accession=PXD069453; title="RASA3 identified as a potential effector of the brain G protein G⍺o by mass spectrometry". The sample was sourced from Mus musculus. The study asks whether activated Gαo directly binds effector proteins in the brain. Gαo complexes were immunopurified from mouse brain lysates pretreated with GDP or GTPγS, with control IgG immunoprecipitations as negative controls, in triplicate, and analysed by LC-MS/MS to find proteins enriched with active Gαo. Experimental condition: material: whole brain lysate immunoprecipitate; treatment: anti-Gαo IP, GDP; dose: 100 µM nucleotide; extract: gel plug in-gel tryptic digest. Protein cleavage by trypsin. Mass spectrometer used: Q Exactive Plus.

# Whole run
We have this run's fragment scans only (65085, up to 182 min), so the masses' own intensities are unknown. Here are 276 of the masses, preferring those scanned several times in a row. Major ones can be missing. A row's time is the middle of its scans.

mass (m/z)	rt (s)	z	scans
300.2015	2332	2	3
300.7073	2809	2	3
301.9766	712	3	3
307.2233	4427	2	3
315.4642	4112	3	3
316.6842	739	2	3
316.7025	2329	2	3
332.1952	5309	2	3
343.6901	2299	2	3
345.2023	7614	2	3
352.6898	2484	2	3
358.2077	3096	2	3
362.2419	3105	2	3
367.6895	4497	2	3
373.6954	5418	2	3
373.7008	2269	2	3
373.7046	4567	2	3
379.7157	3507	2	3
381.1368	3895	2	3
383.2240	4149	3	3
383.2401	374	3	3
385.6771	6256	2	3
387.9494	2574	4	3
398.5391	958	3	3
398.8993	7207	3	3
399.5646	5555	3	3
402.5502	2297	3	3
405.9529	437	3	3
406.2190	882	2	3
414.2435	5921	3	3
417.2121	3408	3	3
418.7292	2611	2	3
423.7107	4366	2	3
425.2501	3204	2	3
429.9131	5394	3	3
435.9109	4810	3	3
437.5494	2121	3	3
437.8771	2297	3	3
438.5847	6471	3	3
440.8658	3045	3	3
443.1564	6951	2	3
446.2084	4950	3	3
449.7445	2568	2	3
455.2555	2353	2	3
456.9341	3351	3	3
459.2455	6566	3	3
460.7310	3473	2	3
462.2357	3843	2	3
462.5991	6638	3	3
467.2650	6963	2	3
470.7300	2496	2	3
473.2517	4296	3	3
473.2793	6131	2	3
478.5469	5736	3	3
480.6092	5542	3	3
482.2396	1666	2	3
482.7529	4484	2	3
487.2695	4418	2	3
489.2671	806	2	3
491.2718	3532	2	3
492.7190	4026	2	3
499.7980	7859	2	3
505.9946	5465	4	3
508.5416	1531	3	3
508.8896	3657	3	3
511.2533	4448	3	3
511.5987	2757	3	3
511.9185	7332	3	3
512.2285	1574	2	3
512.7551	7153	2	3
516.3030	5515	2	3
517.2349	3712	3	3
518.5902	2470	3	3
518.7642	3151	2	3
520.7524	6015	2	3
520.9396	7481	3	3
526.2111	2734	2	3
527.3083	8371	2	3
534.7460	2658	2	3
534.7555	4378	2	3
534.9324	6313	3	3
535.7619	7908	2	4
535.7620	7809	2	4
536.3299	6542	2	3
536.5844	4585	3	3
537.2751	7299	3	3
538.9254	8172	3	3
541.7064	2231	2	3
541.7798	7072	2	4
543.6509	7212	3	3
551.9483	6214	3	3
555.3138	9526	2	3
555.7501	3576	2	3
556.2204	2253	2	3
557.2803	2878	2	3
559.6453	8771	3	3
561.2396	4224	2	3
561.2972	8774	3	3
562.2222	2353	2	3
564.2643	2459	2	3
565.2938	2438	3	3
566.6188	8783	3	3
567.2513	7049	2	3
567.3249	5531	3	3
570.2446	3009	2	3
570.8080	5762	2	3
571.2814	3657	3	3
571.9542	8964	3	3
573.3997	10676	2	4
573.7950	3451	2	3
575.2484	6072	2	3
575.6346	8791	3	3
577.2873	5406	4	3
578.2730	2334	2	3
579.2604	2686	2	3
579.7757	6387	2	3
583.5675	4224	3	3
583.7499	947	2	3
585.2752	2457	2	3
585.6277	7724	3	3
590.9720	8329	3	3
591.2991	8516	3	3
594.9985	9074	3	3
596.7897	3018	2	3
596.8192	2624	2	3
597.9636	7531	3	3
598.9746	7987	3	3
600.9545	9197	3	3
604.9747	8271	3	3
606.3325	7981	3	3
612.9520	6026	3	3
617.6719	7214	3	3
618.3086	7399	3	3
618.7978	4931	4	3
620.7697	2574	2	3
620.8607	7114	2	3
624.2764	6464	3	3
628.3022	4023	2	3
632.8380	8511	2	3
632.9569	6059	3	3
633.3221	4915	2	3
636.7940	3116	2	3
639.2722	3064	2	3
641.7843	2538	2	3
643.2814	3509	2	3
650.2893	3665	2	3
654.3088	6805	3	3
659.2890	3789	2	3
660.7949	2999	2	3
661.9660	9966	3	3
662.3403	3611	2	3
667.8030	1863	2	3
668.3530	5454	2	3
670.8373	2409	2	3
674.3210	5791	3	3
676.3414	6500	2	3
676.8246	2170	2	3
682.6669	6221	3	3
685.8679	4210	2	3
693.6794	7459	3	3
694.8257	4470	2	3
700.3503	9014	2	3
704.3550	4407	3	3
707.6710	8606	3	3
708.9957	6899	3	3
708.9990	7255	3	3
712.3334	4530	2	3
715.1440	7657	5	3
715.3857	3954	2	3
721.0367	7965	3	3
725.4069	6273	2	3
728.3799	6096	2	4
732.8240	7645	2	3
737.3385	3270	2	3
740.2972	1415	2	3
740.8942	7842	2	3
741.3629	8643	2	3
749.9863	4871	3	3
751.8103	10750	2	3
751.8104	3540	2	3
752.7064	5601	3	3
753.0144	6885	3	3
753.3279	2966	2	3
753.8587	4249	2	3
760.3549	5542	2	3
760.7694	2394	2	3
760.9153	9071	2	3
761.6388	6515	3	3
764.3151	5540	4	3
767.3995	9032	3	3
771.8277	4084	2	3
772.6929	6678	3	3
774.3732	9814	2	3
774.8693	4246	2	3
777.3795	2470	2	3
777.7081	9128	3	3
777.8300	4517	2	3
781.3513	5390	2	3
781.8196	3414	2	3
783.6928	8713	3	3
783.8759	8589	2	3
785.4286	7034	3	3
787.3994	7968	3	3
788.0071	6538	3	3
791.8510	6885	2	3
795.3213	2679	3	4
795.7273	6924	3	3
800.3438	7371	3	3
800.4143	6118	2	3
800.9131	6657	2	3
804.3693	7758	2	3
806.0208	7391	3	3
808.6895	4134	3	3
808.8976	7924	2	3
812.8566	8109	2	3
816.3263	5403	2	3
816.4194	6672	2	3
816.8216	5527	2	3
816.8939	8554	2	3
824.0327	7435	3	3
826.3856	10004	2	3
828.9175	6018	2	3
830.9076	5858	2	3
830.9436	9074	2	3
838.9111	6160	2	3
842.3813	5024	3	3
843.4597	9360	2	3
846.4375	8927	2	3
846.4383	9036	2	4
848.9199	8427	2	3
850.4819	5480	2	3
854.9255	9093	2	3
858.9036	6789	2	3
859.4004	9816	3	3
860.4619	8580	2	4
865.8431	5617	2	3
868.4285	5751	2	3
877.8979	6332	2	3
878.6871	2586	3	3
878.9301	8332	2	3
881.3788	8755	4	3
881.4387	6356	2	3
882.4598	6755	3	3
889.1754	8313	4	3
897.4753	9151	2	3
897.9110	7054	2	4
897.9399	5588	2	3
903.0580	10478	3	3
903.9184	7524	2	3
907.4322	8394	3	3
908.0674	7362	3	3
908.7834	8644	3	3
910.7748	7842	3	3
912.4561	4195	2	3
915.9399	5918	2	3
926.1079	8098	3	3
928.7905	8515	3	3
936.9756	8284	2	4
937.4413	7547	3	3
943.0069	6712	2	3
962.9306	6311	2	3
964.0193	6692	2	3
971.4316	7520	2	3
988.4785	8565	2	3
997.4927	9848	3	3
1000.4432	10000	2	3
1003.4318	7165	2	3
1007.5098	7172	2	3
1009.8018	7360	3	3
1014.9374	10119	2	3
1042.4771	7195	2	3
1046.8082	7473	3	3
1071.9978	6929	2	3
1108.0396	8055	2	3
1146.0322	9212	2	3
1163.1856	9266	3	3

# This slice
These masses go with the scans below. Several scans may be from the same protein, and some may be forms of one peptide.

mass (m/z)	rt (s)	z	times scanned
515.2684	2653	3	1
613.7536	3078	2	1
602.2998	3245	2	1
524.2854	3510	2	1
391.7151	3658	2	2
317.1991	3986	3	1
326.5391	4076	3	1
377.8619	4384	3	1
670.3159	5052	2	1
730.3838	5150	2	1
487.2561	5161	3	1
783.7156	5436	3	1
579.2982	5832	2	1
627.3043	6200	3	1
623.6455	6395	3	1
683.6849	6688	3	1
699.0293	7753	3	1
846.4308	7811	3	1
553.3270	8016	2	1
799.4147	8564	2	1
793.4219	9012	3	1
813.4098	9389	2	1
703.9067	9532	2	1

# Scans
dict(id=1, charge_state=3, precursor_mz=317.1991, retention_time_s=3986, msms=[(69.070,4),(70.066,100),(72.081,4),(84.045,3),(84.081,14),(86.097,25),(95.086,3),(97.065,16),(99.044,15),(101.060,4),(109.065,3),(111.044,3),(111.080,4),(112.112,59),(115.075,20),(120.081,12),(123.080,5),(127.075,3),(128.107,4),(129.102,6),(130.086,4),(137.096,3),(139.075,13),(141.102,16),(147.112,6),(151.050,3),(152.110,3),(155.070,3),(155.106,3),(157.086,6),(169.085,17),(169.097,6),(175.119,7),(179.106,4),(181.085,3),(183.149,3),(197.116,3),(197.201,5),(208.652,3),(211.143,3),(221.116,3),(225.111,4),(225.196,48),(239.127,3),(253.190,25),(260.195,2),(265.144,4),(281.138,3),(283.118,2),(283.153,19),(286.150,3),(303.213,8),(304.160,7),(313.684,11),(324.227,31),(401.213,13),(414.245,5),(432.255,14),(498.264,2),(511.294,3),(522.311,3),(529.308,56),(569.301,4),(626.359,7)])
Proposed sequence: ILPPEPRK - favoured; else ILPPPERK - outside chance
From: Capping protein inhibiting regulator of actin like (Cracdl, E9Q3M9), if the peptide is right
Annotation, assuming the first: immonium P at 70.07, immonium E-H2O at 84.05, immonium K-NH3 at 84.08, immonium L/I at 86.10, y1-H2O at 129.10, y1-NH3 at 130.09, y1 at 147.11, y2^2 at 152.11, y2 at 303.21, y5^2 at 313.68, b3 at 324.23, y4-H2O at 511.29, y4 at 529.31, y5 at 626.36

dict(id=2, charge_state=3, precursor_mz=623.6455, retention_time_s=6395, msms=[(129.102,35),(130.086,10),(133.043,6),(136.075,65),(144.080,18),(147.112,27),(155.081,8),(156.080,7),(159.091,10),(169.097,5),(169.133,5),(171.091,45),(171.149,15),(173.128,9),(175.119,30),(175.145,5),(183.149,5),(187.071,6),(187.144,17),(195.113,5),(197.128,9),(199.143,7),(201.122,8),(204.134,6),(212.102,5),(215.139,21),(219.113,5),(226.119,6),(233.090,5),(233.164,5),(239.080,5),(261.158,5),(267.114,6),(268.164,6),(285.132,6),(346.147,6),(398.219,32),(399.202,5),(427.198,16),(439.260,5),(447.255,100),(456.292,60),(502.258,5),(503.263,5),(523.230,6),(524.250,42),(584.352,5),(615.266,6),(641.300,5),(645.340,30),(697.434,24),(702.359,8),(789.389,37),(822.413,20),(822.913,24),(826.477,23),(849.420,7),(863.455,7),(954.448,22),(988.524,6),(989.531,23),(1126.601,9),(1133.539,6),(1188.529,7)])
Proposed sequence: AGPPGFSEHYELQPLAR - secure
From: Protein dispatched homolog 2 (Disp2, Q8CIP5)
Annotation: immonium Y at 136.08, y1 at 175.12, b3 at 226.12, internal-PPGF at 399.20, y4-NH3 at 439.26, y4 at 456.29, y5 at 584.35, y6 at 697.43, y14^2 at 822.41, y14^2 iso1 at 822.91, y7 at 826.48, y8 at 989.53, y9 at 1126.60

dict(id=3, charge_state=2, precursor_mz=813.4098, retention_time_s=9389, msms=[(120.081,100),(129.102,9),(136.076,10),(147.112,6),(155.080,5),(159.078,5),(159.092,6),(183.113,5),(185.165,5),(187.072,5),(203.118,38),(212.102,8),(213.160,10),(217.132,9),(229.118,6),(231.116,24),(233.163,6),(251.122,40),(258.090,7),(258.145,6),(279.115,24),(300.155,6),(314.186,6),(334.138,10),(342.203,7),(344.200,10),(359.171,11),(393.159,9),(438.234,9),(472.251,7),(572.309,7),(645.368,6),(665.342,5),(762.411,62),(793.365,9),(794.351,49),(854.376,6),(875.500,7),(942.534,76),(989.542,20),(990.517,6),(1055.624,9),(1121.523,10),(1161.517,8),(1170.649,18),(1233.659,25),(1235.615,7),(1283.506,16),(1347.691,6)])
Proposed sequence: FMNPFNLPNLYQK - secure
From: Stress-induced-phosphoprotein 1 (Stip1, Q60864)
Annotation: immonium F at 120.08, y1-H2O at 129.10, immonium Y at 136.08, y1 at 147.11, internal-NP at 212.10, a2 at 251.12, y2-NH3 at 258.15, b2 at 279.12, internal-NPF at 359.17, b3 at 393.16, y3 at 438.23, internal-PFNL at 472.25, y6 at 762.41, y7 at 875.50, y8 at 989.54, y10 at 1233.66, y11 at 1347.69

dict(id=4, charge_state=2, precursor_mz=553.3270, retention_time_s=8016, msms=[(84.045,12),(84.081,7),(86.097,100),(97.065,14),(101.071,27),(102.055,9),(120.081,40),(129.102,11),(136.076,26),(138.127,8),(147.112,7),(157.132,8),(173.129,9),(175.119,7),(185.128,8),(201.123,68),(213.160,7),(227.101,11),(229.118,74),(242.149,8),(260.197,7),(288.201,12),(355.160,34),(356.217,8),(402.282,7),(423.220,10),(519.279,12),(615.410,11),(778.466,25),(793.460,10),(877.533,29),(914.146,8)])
Proposed sequence: VEVYLLELK - favoured
From: Ubiquitin carboxyl-terminal hydrolase 4 (Usp4, P35123), if the peptide is right
Annotation: immonium E-H2O at 84.05, immonium K-NH3 at 84.08, immonium L/I at 86.10, immonium E at 102.06, y1-H2O at 129.10, immonium Y at 136.08, y1 at 147.11, a2 at 201.12, b2 at 229.12, y2 at 260.20, internal-LLE at 356.22, internal-YLLE at 519.28, y5 at 615.41, y6 at 778.47, y7 at 877.53

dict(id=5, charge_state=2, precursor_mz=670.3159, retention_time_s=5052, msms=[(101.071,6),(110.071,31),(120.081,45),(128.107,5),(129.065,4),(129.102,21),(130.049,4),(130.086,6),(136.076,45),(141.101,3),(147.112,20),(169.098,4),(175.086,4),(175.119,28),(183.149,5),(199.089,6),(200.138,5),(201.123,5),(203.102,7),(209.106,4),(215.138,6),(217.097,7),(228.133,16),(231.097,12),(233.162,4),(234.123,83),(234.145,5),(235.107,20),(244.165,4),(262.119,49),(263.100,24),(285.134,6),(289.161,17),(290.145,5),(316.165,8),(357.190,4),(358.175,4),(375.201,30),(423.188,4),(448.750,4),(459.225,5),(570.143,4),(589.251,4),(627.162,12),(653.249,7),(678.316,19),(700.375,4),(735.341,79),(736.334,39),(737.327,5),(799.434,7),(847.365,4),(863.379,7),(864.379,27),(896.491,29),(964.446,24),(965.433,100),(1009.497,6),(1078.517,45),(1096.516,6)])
Proposed sequence: NFITQ(deam)GPYENR - secure
From: V-type proton ATPase subunit B, brain isoform (Atp6v1b2, P62814) (or a close relative)
Annotation: immonium F at 120.08, immonium Y at 136.08, y1 at 175.12, internal-TQ(deam)-CO at 203.10, internal-IT at 215.14, internal-TQ(deam) at 231.10, a2 at 234.12, b2 at 262.12, y2 at 289.16, b3-H2O at 357.19, b3-NH3 at 358.18, b3 at 375.20, b4-NH3 at 459.23, y5 at 678.32, y6 at 735.34, y7-NH3 at 847.37, y7 at 864.38, y8 at 965.43, y9 at 1078.52

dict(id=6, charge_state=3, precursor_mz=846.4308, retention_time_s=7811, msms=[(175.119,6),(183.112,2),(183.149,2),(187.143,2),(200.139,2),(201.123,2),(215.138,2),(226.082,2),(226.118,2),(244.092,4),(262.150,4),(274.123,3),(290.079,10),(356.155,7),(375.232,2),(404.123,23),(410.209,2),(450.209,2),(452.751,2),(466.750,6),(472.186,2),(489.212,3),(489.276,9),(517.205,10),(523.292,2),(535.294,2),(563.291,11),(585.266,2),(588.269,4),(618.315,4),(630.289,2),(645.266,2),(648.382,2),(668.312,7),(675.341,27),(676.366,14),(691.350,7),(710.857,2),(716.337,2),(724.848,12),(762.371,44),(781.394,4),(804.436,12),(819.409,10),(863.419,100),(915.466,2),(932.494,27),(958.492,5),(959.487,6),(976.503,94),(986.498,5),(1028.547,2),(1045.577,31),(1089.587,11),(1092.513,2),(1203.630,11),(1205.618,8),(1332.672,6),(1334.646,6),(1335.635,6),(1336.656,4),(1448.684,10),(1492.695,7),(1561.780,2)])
Proposed sequence: IPQSHIQQIC(cam)ENILTSGENLSR - secure
From: Glutathione S-transferase LANCL1 (Lancl1, O89112)
Annotation: y1 at 175.12, internal-LS-H2O at 183.11, a2 at 183.15, internal-LT-CO at 187.14, internal-LS at 201.12, internal-LT at 215.14, internal-EN-H2O at 226.08, internal-PQ at 226.12, internal-EN at 244.09, y2 at 262.15, internal-IC(cam) at 274.12, internal-C(cam)E at 290.08, y3 at 375.23, internal-C(cam)EN at 404.12, internal-PQSH at 450.21, b8^2 at 466.75, y4 at 489.28, internal-IC(cam)EN at 517.21, b9^2 at 523.29, a5 at 535.29, b5 at 563.29, y5 at 618.32, y6 at 675.34, internal-PQSHIQ at 691.35, b12-NH3^2 at 716.34, b12^2 at 724.85, y7 at 762.37, b13^2 at 781.39, b7 at 804.44, y8 at 863.42, b8-NH3 at 915.47, b8 at 932.49, y9-H2O at 958.49, y9 at 976.50, b9-NH3 at 1028.55, b9 at 1045.58, y10 at 1089.59, y11 at 1203.63, y12 at 1332.67, b11 at 1334.65, b12 at 1448.68, y13 at 1492.70, b13 at 1561.78

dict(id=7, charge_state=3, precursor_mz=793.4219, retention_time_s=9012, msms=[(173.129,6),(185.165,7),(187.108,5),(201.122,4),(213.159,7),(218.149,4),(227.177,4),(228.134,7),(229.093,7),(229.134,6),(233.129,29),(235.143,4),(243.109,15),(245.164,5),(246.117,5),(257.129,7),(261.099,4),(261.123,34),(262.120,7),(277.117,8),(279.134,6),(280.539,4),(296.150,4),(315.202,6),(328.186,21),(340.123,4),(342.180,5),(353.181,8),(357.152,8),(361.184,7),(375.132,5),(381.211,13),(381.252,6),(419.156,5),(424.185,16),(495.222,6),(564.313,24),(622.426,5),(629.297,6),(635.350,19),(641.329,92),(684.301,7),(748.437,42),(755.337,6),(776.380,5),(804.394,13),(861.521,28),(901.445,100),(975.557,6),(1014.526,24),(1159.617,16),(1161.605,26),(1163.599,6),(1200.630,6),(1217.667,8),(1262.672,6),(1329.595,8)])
Proposed sequence: unknown

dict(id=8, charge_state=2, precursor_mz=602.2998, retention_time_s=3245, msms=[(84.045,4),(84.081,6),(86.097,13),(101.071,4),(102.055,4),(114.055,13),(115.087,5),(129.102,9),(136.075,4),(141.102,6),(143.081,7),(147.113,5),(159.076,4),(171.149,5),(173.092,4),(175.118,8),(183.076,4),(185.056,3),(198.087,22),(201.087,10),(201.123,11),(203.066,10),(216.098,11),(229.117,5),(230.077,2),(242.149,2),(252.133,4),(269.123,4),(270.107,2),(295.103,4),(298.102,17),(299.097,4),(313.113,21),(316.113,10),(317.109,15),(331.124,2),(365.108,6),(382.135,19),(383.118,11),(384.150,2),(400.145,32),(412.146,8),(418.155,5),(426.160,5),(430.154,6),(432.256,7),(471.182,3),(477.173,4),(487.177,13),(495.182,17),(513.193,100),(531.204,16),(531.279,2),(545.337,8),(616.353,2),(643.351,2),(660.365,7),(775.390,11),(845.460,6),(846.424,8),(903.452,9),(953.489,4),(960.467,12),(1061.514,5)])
Proposed sequence: AATGGADDLSAVR - secure
From: FHF complex subunit HOOK-interacting protein 1B (Fhip1b, Q3U2I3)
Annotation: immonium L/I at 86.10, a2 at 115.09, b2 at 143.08, y1 at 175.12, y4 at 432.26, y5 at 545.34, y6-NH3 at 643.35, y6 at 660.37, y7 at 775.39, y8 at 846.42, y9 at 903.45, y10 at 960.47, y11 at 1061.51

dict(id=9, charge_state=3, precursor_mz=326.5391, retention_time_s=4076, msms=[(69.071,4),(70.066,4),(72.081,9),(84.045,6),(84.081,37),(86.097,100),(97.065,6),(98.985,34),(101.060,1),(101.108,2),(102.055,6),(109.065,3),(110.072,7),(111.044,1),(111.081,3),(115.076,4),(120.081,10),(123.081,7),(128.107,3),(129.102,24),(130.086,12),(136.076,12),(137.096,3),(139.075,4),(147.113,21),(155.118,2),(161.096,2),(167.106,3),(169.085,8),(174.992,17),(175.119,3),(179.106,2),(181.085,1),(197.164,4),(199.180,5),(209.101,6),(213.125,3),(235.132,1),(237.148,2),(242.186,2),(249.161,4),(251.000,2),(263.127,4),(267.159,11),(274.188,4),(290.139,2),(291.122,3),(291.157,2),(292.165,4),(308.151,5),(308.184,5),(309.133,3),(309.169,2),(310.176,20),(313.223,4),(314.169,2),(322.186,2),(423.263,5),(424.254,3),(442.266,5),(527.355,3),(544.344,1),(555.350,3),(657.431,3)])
Proposed sequence: KIAELIYK - secure
From: cGMP-dependent 3',5'-cyclic phosphodiesterase (Pde2a, Q922S4)
Annotation: immonium E-H2O at 84.05, immonium K-NH3 at 84.08, immonium L/I at 86.10, a1 at 101.11, immonium E at 102.06, y1-H2O at 129.10, y1-NH3 at 130.09, immonium Y at 136.08, y1 at 147.11, b4-NH3^2 at 213.13, b2 at 242.19, y2-H2O at 292.17, y2 at 310.18, b3 at 313.22, internal-IAE at 314.17, y3 at 423.26, b4-H2O at 424.25, b4 at 442.27, a5 at 527.36, b5 at 555.35

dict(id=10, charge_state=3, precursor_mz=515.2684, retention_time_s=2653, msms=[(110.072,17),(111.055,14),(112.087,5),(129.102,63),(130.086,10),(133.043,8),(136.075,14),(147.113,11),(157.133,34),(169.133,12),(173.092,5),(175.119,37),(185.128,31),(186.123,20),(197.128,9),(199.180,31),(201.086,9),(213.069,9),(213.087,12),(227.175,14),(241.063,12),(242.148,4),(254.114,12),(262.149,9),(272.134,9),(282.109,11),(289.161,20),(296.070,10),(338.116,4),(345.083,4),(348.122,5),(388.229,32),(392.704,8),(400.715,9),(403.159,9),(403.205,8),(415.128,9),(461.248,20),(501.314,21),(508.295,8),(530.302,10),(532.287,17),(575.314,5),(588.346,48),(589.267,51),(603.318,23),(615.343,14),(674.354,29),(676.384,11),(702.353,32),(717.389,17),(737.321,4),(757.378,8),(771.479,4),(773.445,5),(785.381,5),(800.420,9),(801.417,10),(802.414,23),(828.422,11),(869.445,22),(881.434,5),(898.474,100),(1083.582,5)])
Proposed sequence: IAEM(ox)GKPVLGENNR - secure
From: Sodium/calcium exchanger 2 (Slc8a2, Q8K596)
Annotation: immonium R-NH3 at 112.09, a2 at 157.13, y1 at 175.12, b2 at 185.13, y2-NH3 at 272.13, y2 at 289.16, internal-AEM(ox) at 348.12, y7-NH3^2 at 392.70, y3 at 403.21, y5 at 589.27, y6 at 702.35, y7 at 801.42, y8-NH3 at 881.43, y8 at 898.47, y10 at 1083.58

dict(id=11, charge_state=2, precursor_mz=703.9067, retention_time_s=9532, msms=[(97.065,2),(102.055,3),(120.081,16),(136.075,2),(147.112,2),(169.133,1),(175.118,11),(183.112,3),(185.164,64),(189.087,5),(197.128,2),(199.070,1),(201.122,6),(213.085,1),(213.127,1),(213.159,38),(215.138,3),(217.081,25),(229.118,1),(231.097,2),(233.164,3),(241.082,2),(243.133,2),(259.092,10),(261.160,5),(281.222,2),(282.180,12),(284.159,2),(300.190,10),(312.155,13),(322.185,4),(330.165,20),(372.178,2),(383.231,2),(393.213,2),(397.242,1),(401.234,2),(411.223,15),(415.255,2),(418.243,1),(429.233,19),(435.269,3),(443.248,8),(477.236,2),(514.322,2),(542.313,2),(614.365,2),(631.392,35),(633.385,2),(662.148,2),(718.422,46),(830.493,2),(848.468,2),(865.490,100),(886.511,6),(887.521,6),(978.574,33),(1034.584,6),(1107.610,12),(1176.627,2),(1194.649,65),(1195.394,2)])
Proposed sequence: VLSEIFSPVLFR - secure
From: Phosphatidylinositol 3-kinase regulatory subunit alpha (Pik3r1, P26450)
Annotation: immonium E at 102.06, immonium F at 120.08, internal-PV-CO at 169.13, y1 at 175.12, internal-LS-H2O at 183.11, a2 at 185.16, internal-SE-CO at 189.09, internal-PV at 197.13, internal-SE-H2O at 199.07, internal-LS at 201.12, b2 at 213.16, internal-EI-CO at 215.14, internal-SE at 217.08, internal-IF-CO at 233.16, internal-EI at 243.13, internal-IF at 261.16, b3-H2O at 282.18, internal-SPV at 284.16, b3 at 300.19, internal-LSE-H2O at 312.16, y2 at 322.19, internal-LSE at 330.17, internal-SPVL at 397.24, b4-H2O at 411.22, y3-NH3 at 418.24, b4 at 429.23, y3 at 435.27, internal-LSEI at 443.25, internal-SEIF at 477.24, a5 at 514.32, b5 at 542.31, y5-NH3 at 614.37, y5 at 631.39, y6 at 718.42, y7-NH3 at 848.47, y7 at 865.49, y8 at 978.57, y9 at 1107.61, y10-H2O at 1176.63, y10 at 1194.65

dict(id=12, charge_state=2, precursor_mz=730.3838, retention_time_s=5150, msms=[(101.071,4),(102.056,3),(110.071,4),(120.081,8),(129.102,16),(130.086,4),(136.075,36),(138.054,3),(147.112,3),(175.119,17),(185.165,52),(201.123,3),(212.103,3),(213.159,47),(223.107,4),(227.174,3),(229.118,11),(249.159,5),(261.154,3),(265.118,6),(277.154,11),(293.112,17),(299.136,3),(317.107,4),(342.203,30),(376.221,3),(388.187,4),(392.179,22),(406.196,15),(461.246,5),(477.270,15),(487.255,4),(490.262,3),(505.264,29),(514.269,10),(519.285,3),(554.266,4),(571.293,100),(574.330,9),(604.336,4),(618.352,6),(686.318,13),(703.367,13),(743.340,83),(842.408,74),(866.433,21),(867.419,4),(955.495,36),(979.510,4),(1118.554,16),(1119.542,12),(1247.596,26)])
Proposed sequence: IVEYLVGDGPQNR - secure
From: Endoplasmic reticulum junction formation protein lunapark (Lnpk, Q7TQ95)
Annotation: immonium Q at 101.07, immonium E at 102.06, immonium Y at 136.08, y1 at 175.12, a2 at 185.17, internal-VE-CO at 201.12, b2 at 213.16, internal-VE at 229.12, internal-YL-CO at 249.16, internal-EY-CO at 265.12, internal-YL at 277.15, internal-EY at 293.11, b3 at 342.20, internal-YLV at 376.22, internal-EYL-H2O at 388.19, internal-VEY at 392.18, internal-EYL at 406.20, a4 at 477.27, b4-H2O at 487.26, b4 at 505.26, y4 at 514.27, y5-NH3 at 554.27, y5 at 571.29, b5 at 618.35, y6 at 686.32, y7 at 743.34, y8 at 842.41, y9 at 955.50, y10 at 1118.55, y11 at 1247.60

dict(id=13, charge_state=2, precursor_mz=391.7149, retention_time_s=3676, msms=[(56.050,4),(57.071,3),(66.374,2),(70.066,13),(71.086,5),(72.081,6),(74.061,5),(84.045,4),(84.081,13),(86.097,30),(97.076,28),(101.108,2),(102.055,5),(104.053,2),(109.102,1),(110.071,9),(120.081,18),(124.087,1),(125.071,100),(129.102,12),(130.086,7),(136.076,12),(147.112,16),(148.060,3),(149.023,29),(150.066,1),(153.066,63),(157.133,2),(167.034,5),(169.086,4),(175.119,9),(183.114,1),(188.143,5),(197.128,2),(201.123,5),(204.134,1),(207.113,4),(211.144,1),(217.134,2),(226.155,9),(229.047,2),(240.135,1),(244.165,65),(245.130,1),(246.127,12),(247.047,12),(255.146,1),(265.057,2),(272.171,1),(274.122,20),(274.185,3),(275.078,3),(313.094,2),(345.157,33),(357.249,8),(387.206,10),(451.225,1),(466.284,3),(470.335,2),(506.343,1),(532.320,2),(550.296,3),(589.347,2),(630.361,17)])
Proposed sequence: no peptide assigned

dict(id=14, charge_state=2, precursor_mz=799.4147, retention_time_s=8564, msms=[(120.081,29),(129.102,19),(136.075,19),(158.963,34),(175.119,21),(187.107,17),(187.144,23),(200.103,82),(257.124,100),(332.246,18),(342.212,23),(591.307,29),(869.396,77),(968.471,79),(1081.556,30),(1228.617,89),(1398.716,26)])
Proposed sequence: AQGIFLVYDISSER - secure
From: Ras-related protein Rab-15 (Rab15, Q8K386)
Annotation: immonium F at 120.08, immonium Y at 136.08, y1 at 175.12, b2 at 200.10, b3 at 257.12, y5 at 591.31, y7 at 869.40, y8 at 968.47, y9 at 1081.56, y10 at 1228.62, y12 at 1398.72

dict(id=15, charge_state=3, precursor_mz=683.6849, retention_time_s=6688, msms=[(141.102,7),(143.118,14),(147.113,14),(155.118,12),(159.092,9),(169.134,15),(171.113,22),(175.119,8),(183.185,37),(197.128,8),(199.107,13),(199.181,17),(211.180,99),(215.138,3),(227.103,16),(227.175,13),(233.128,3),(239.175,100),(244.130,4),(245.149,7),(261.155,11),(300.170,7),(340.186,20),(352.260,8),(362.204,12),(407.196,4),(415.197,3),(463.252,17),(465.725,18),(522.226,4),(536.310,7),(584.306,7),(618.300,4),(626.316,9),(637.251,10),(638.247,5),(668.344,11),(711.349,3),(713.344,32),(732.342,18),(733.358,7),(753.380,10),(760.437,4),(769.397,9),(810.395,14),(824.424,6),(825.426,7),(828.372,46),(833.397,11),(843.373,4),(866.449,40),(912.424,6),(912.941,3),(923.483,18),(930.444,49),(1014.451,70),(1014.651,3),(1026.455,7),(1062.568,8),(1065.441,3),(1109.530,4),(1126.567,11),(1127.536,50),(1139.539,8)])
Proposed sequence: GIVN(deam)GAAPELPVPTGGPM(ox)AGAR - favoured
From: V-type proton ATPase subunit B, brain isoform (Atp6v1b2, P62814), if the peptide is right
Annotation: a2 at 143.12, b2 at 171.11, y1 at 175.12, internal-PEL at 340.19, y10^2 at 465.73, internal-PELPV at 536.31, b7 at 584.31, y6 at 618.30, y8-CH4SO at 668.34, y8 at 732.34, y9-CH4SO at 769.40, b9 at 810.40, y18-NH3^2 at 824.42, y9 at 833.40, y10-CH4SO at 866.45, y10-H2O at 912.42, b10 at 923.48, y10 at 930.44, y12-CH4SO at 1062.57, y12-NH3 at 1109.53, y12 at 1126.57

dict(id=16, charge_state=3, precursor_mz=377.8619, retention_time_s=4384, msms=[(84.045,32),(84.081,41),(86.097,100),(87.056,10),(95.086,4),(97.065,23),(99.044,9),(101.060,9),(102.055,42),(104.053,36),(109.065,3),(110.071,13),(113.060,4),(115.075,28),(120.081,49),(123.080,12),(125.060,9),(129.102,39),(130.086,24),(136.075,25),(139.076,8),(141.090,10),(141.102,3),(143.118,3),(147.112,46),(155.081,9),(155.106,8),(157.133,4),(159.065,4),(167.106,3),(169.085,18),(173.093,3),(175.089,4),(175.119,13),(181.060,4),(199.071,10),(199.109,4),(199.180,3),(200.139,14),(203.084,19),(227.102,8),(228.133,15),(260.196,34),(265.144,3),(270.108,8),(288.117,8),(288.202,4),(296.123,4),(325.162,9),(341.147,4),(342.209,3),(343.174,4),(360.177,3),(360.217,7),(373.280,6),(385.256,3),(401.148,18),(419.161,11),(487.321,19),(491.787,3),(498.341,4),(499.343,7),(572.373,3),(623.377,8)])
Proposed sequence: MATDPENIIK - secure
From: Synaptophysin (Syp, Q62277)
Annotation: immonium E-H2O at 84.05, immonium K-NH3 at 84.08, immonium L/I at 86.10, immonium N at 87.06, immonium E at 102.06, immonium M at 104.05, y1-H2O at 129.10, y1-NH3 at 130.09, y1 at 147.11, a2 at 175.09, b2 at 203.08, y2 at 260.20, internal-ATD-H2O at 270.11, internal-ATD at 288.12, internal-PEN at 341.15, y3 at 373.28, b4-H2O at 401.15, b4 at 419.16, y4 at 487.32

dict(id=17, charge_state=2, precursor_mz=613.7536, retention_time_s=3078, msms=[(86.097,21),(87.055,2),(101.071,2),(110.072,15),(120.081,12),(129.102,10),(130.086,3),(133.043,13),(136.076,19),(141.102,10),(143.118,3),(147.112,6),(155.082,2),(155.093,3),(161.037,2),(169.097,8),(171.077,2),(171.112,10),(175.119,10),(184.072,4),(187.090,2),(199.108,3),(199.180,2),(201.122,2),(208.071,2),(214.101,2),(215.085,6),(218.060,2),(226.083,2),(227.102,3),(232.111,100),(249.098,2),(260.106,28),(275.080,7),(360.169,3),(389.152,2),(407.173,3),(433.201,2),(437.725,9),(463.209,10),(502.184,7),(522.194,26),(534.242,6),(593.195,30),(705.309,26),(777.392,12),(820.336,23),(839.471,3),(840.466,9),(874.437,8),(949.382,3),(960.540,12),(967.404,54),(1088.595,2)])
Proposed sequence: C(cam)VFN(deam)GNAGAC(cam)R - secure
From: Synaptogyrin-3 (Syngr3, Q8R191)
Annotation: immonium N at 87.06, immonium F at 120.08, a1 at 133.04, y1 at 175.12, a2 at 232.11, b2 at 260.11, b3 at 407.17, y4 at 463.21, y5 at 534.24, y7 at 705.31, y8 at 820.34, y9 at 967.40

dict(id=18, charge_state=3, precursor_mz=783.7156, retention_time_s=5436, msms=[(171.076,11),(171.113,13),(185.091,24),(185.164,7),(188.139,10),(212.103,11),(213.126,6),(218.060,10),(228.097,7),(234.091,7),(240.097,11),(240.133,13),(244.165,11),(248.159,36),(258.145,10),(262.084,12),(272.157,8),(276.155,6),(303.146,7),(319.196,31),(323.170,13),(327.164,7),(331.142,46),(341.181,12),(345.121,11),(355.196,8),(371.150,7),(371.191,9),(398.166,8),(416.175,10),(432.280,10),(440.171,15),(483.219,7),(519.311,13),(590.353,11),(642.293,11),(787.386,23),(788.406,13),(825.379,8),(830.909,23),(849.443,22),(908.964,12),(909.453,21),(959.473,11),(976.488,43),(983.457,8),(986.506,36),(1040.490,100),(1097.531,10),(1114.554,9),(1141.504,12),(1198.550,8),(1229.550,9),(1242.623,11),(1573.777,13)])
Proposed sequence: LGC(cam)TTGVSPSFQQHC(cam)VASLATK - secure
From: Inositol-tetrakisphosphate 1-kinase (Itpk1, Q8BYN3)
Annotation: b2 at 171.11, internal-SP at 185.09, internal-GC(cam) at 218.06, internal-C(cam)T-CO at 234.09, internal-TGV-H2O at 240.13, y2 at 248.16, internal-TGV at 258.15, internal-C(cam)T at 262.08, internal-ASL at 272.16, a3 at 303.15, y3 at 319.20, b3 at 331.14, internal-GVSP at 341.18, internal-VSPS at 371.19, y4 at 432.28, y5 at 519.31, y6 at 590.35, y14^2 at 787.39, y15^2 at 830.91, y8 at 849.44, y18^2 at 959.47, y9 at 986.51, y10-NH3 at 1097.53, y10 at 1114.55, y11 at 1242.62, y14 at 1573.78

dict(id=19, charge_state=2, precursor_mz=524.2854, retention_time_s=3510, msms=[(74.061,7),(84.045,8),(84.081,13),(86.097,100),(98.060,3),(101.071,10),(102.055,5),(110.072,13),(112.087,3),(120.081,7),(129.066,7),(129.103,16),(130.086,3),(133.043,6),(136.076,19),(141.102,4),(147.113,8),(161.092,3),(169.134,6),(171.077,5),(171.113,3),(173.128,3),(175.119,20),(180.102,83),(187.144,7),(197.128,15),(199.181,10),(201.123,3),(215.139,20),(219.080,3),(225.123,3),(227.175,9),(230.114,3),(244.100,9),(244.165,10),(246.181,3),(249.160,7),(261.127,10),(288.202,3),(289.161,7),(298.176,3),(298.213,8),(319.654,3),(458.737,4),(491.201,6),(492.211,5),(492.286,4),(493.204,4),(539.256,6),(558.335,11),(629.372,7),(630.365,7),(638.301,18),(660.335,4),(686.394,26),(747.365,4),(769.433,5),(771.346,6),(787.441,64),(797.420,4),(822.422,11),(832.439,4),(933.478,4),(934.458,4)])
Proposed sequence: LM(ox)TGAGNVLR - secure
From: Sodium/calcium exchanger 2 (Slc8a2, Q8K596)
Annotation: immonium T at 74.06, immonium L/I at 86.10, immonium R-NH3 at 112.09, y1 at 175.12, b2-CH4SO at 197.13, internal-TGA at 230.11, b2 at 261.13, y2 at 288.20, b3-CH4SO at 298.18, y9-H2O^2 at 458.74, precursor-CH4SO^2 at 492.29, y5 at 558.34, y6 at 629.37, y7 at 686.39, y8-H2O at 769.43, y8 at 787.44

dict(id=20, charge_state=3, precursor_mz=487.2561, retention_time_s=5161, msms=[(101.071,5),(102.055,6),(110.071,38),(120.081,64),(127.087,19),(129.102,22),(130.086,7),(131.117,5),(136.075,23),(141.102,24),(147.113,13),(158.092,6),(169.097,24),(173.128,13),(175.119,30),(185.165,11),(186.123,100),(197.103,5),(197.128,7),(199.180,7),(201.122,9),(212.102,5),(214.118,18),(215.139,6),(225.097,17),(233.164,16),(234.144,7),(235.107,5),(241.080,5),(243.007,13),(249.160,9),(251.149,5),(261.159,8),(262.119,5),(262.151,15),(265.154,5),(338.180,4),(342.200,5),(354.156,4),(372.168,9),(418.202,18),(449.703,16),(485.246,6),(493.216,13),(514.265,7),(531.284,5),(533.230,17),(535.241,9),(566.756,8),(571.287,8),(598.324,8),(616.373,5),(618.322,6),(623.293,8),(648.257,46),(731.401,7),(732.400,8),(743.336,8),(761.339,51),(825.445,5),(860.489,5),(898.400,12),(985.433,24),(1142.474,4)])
Same neutral mass as scan 12, at another charge and at about the same time. Recurring here: scan 12's b3, y1, y4, y5 and y7.
Proposed sequence: IVEYLVGDGPQNR - probable
From: Endoplasmic reticulum junction formation protein lunapark (Lnpk, Q7TQ95)
Annotation: immonium Q at 101.07, immonium E at 102.06, immonium Y at 136.08, y1-NH3 at 158.09, y1 at 175.12, a2 at 185.17, b3 at 342.20, y7^2 at 372.17, y4 at 514.27, y5 at 571.29, y7 at 743.34

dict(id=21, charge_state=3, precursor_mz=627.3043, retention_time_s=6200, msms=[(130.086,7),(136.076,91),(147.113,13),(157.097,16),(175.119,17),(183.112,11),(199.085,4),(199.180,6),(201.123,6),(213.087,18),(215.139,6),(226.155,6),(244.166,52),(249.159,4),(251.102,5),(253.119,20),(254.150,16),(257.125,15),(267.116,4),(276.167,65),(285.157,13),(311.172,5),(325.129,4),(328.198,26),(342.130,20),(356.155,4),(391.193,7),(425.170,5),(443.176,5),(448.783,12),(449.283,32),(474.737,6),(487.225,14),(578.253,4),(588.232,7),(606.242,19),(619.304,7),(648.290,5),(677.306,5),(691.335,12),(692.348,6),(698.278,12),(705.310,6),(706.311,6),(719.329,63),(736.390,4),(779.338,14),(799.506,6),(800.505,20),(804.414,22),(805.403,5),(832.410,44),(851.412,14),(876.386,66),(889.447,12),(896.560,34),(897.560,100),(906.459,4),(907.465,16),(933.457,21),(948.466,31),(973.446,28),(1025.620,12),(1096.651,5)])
Proposed sequence: LKFPSGNYPPC(cam)LDDTR - probable
From: Glutathione S-transferase LANCL1 (Lancl1, O89112)
Annotation: immonium Y at 136.08, y1 at 175.12, y2 at 276.17, internal-PSGN at 356.16, y3 at 391.19, y8^2 at 487.23, y5 at 619.30, internal-PPC(cam)LDD at 698.28, y6 at 779.34, y7 at 876.39, b8-H2O at 889.45, b8 at 907.47, y8 at 973.45

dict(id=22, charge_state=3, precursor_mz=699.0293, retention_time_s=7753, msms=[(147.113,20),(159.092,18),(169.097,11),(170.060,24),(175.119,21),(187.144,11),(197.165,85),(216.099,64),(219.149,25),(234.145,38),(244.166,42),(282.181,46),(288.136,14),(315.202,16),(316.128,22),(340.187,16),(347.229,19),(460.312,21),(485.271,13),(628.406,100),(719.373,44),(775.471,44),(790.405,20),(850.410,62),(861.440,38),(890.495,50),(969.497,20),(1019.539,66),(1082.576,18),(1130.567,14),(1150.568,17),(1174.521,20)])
Proposed sequence: NKIESFAASQEDFPALLSK - secure
From: FHF complex subunit HOOK-interacting protein 1B (Fhip1b, Q3U2I3)
Annotation: y1 at 147.11, internal-PA at 169.10, internal-SQ at 216.10, y2 at 234.15, internal-PAL at 282.18, y3 at 347.23, y4 at 460.31, b4 at 485.27, y6 at 628.41, b6 at 719.37, y7 at 775.47, b7 at 790.41, b8 at 861.44, y8 at 890.50, y9 at 1019.54, y10-NH3 at 1130.57

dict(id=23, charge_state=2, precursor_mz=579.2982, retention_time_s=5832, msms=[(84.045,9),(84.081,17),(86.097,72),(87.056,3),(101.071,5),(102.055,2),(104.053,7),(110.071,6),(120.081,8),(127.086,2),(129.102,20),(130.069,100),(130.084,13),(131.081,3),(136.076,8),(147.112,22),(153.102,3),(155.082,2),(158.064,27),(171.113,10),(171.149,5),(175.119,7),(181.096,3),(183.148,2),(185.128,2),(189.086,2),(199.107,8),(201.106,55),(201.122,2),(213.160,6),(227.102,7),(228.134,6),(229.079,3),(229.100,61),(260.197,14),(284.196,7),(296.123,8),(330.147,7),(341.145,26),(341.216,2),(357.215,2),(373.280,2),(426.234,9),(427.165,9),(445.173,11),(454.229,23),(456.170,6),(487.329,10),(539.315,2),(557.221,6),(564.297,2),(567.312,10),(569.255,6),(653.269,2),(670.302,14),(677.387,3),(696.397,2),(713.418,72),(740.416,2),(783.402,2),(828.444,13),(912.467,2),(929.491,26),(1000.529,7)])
Against scan 16, this peptide measures about 26.02 Da heavier. Recurring here: scan 16's y1, y2, y3 and y4. Shifted by that mass: that scan's b2 to 229.10, b4 to 445.17.
Proposed sequence: (+26)-MATDPENIIK - probable
From: Synaptophysin (Syp, Q62277)
Annotation: immonium E-H2O at 84.05, immonium K-NH3 at 84.08, immonium L/I at 86.10, immonium N at 87.06, immonium E at 102.06, immonium M at 104.05, y1-H2O at 129.10, a1 at 130.07, y1-NH3 at 130.08, y1 at 147.11, b1 at 158.06, internal-PE-CO at 199.11, a2 at 201.11, internal-PE at 227.10, internal-NI at 228.13, b2 at 229.10, y2 at 260.20, b3 at 330.15, internal-PEN at 341.15, internal-NII at 341.22, y6^2 at 357.22, y3 at 373.28, b4-H2O at 427.17, b4 at 445.17, internal-PENI at 454.23, internal-DPEN at 456.17, y4 at 487.33, internal-PENII at 567.31, y6-NH3 at 696.40, y6 at 713.42, y7 at 828.44, y8-NH3 at 912.47, y8 at 929.49, y9 at 1000.53

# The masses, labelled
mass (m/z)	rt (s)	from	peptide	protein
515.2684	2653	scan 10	IAEM(ox)GKPVLGENNR	Slc8a2
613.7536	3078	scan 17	C(cam)VFN(deam)GNAGAC(cam)R	Syngr3
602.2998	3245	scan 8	AATGGADDLSAVR	Fhip1b
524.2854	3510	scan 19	LM(ox)TGAGNVLR	Slc8a2
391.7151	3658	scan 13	unknown	-
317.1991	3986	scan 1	ILPPEPRK (uncertain)	Cracdl, if the peptide is right
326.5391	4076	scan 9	KIAELIYK	Pde2a
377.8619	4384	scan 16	MATDPENIIK	Syp
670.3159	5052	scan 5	NFITQ(deam)GPYENR	Atp6v1b2 (or a close relative)
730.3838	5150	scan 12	IVEYLVGDGPQNR	Lnpk
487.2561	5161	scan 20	IVEYLVGDGPQNR	Lnpk
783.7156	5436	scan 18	LGC(cam)TTGVSPSFQQHC(cam)VASLATK	Itpk1
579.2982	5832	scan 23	(+26)-MATDPENIIK	Syp
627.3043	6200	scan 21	LKFPSGNYPPC(cam)LDDTR	Lancl1
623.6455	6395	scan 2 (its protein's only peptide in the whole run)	AGPPGFSEHYELQPLAR	Disp2 (rests on one peptide)
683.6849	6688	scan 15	GIVN(deam)GAAPELPVPTGGPM(ox)AGAR (uncertain)	Atp6v1b2, if the peptide is right
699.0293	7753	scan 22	NKIESFAASQEDFPALLSK	Fhip1b
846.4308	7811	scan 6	IPQSHIQQIC(cam)ENILTSGENLSR	Lancl1
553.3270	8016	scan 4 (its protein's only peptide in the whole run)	VEVYLLELK (uncertain)	Usp4, if the peptide is right (rests on one peptide)
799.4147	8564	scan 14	AQGIFLVYDISSER	Rab15
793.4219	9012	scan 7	unknown	-
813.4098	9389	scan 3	FMNPFNLPNLYQK	Stip1
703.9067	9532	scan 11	VLSEIFSPVLFR	Pik3r1

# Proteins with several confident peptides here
- Scans 6 and 21: 2 peptides of Glutathione S-transferase LANCL1 (Lancl1, O89112). These scans cover residues 174-195 and 254-269 of its 399 residues.
- Scans 8 and 22: 2 peptides of FHF complex subunit HOOK-interacting protein 1B (Fhip1b, Q3U2I3). These scans cover residues 58-70 and 809-827 of its 975 residues.
- Scans 10 and 19: 2 peptides of Sodium/calcium exchanger 2 (Slc8a2, Q8K596). These scans cover residues 360-369 and 645-658 of its 921 residues.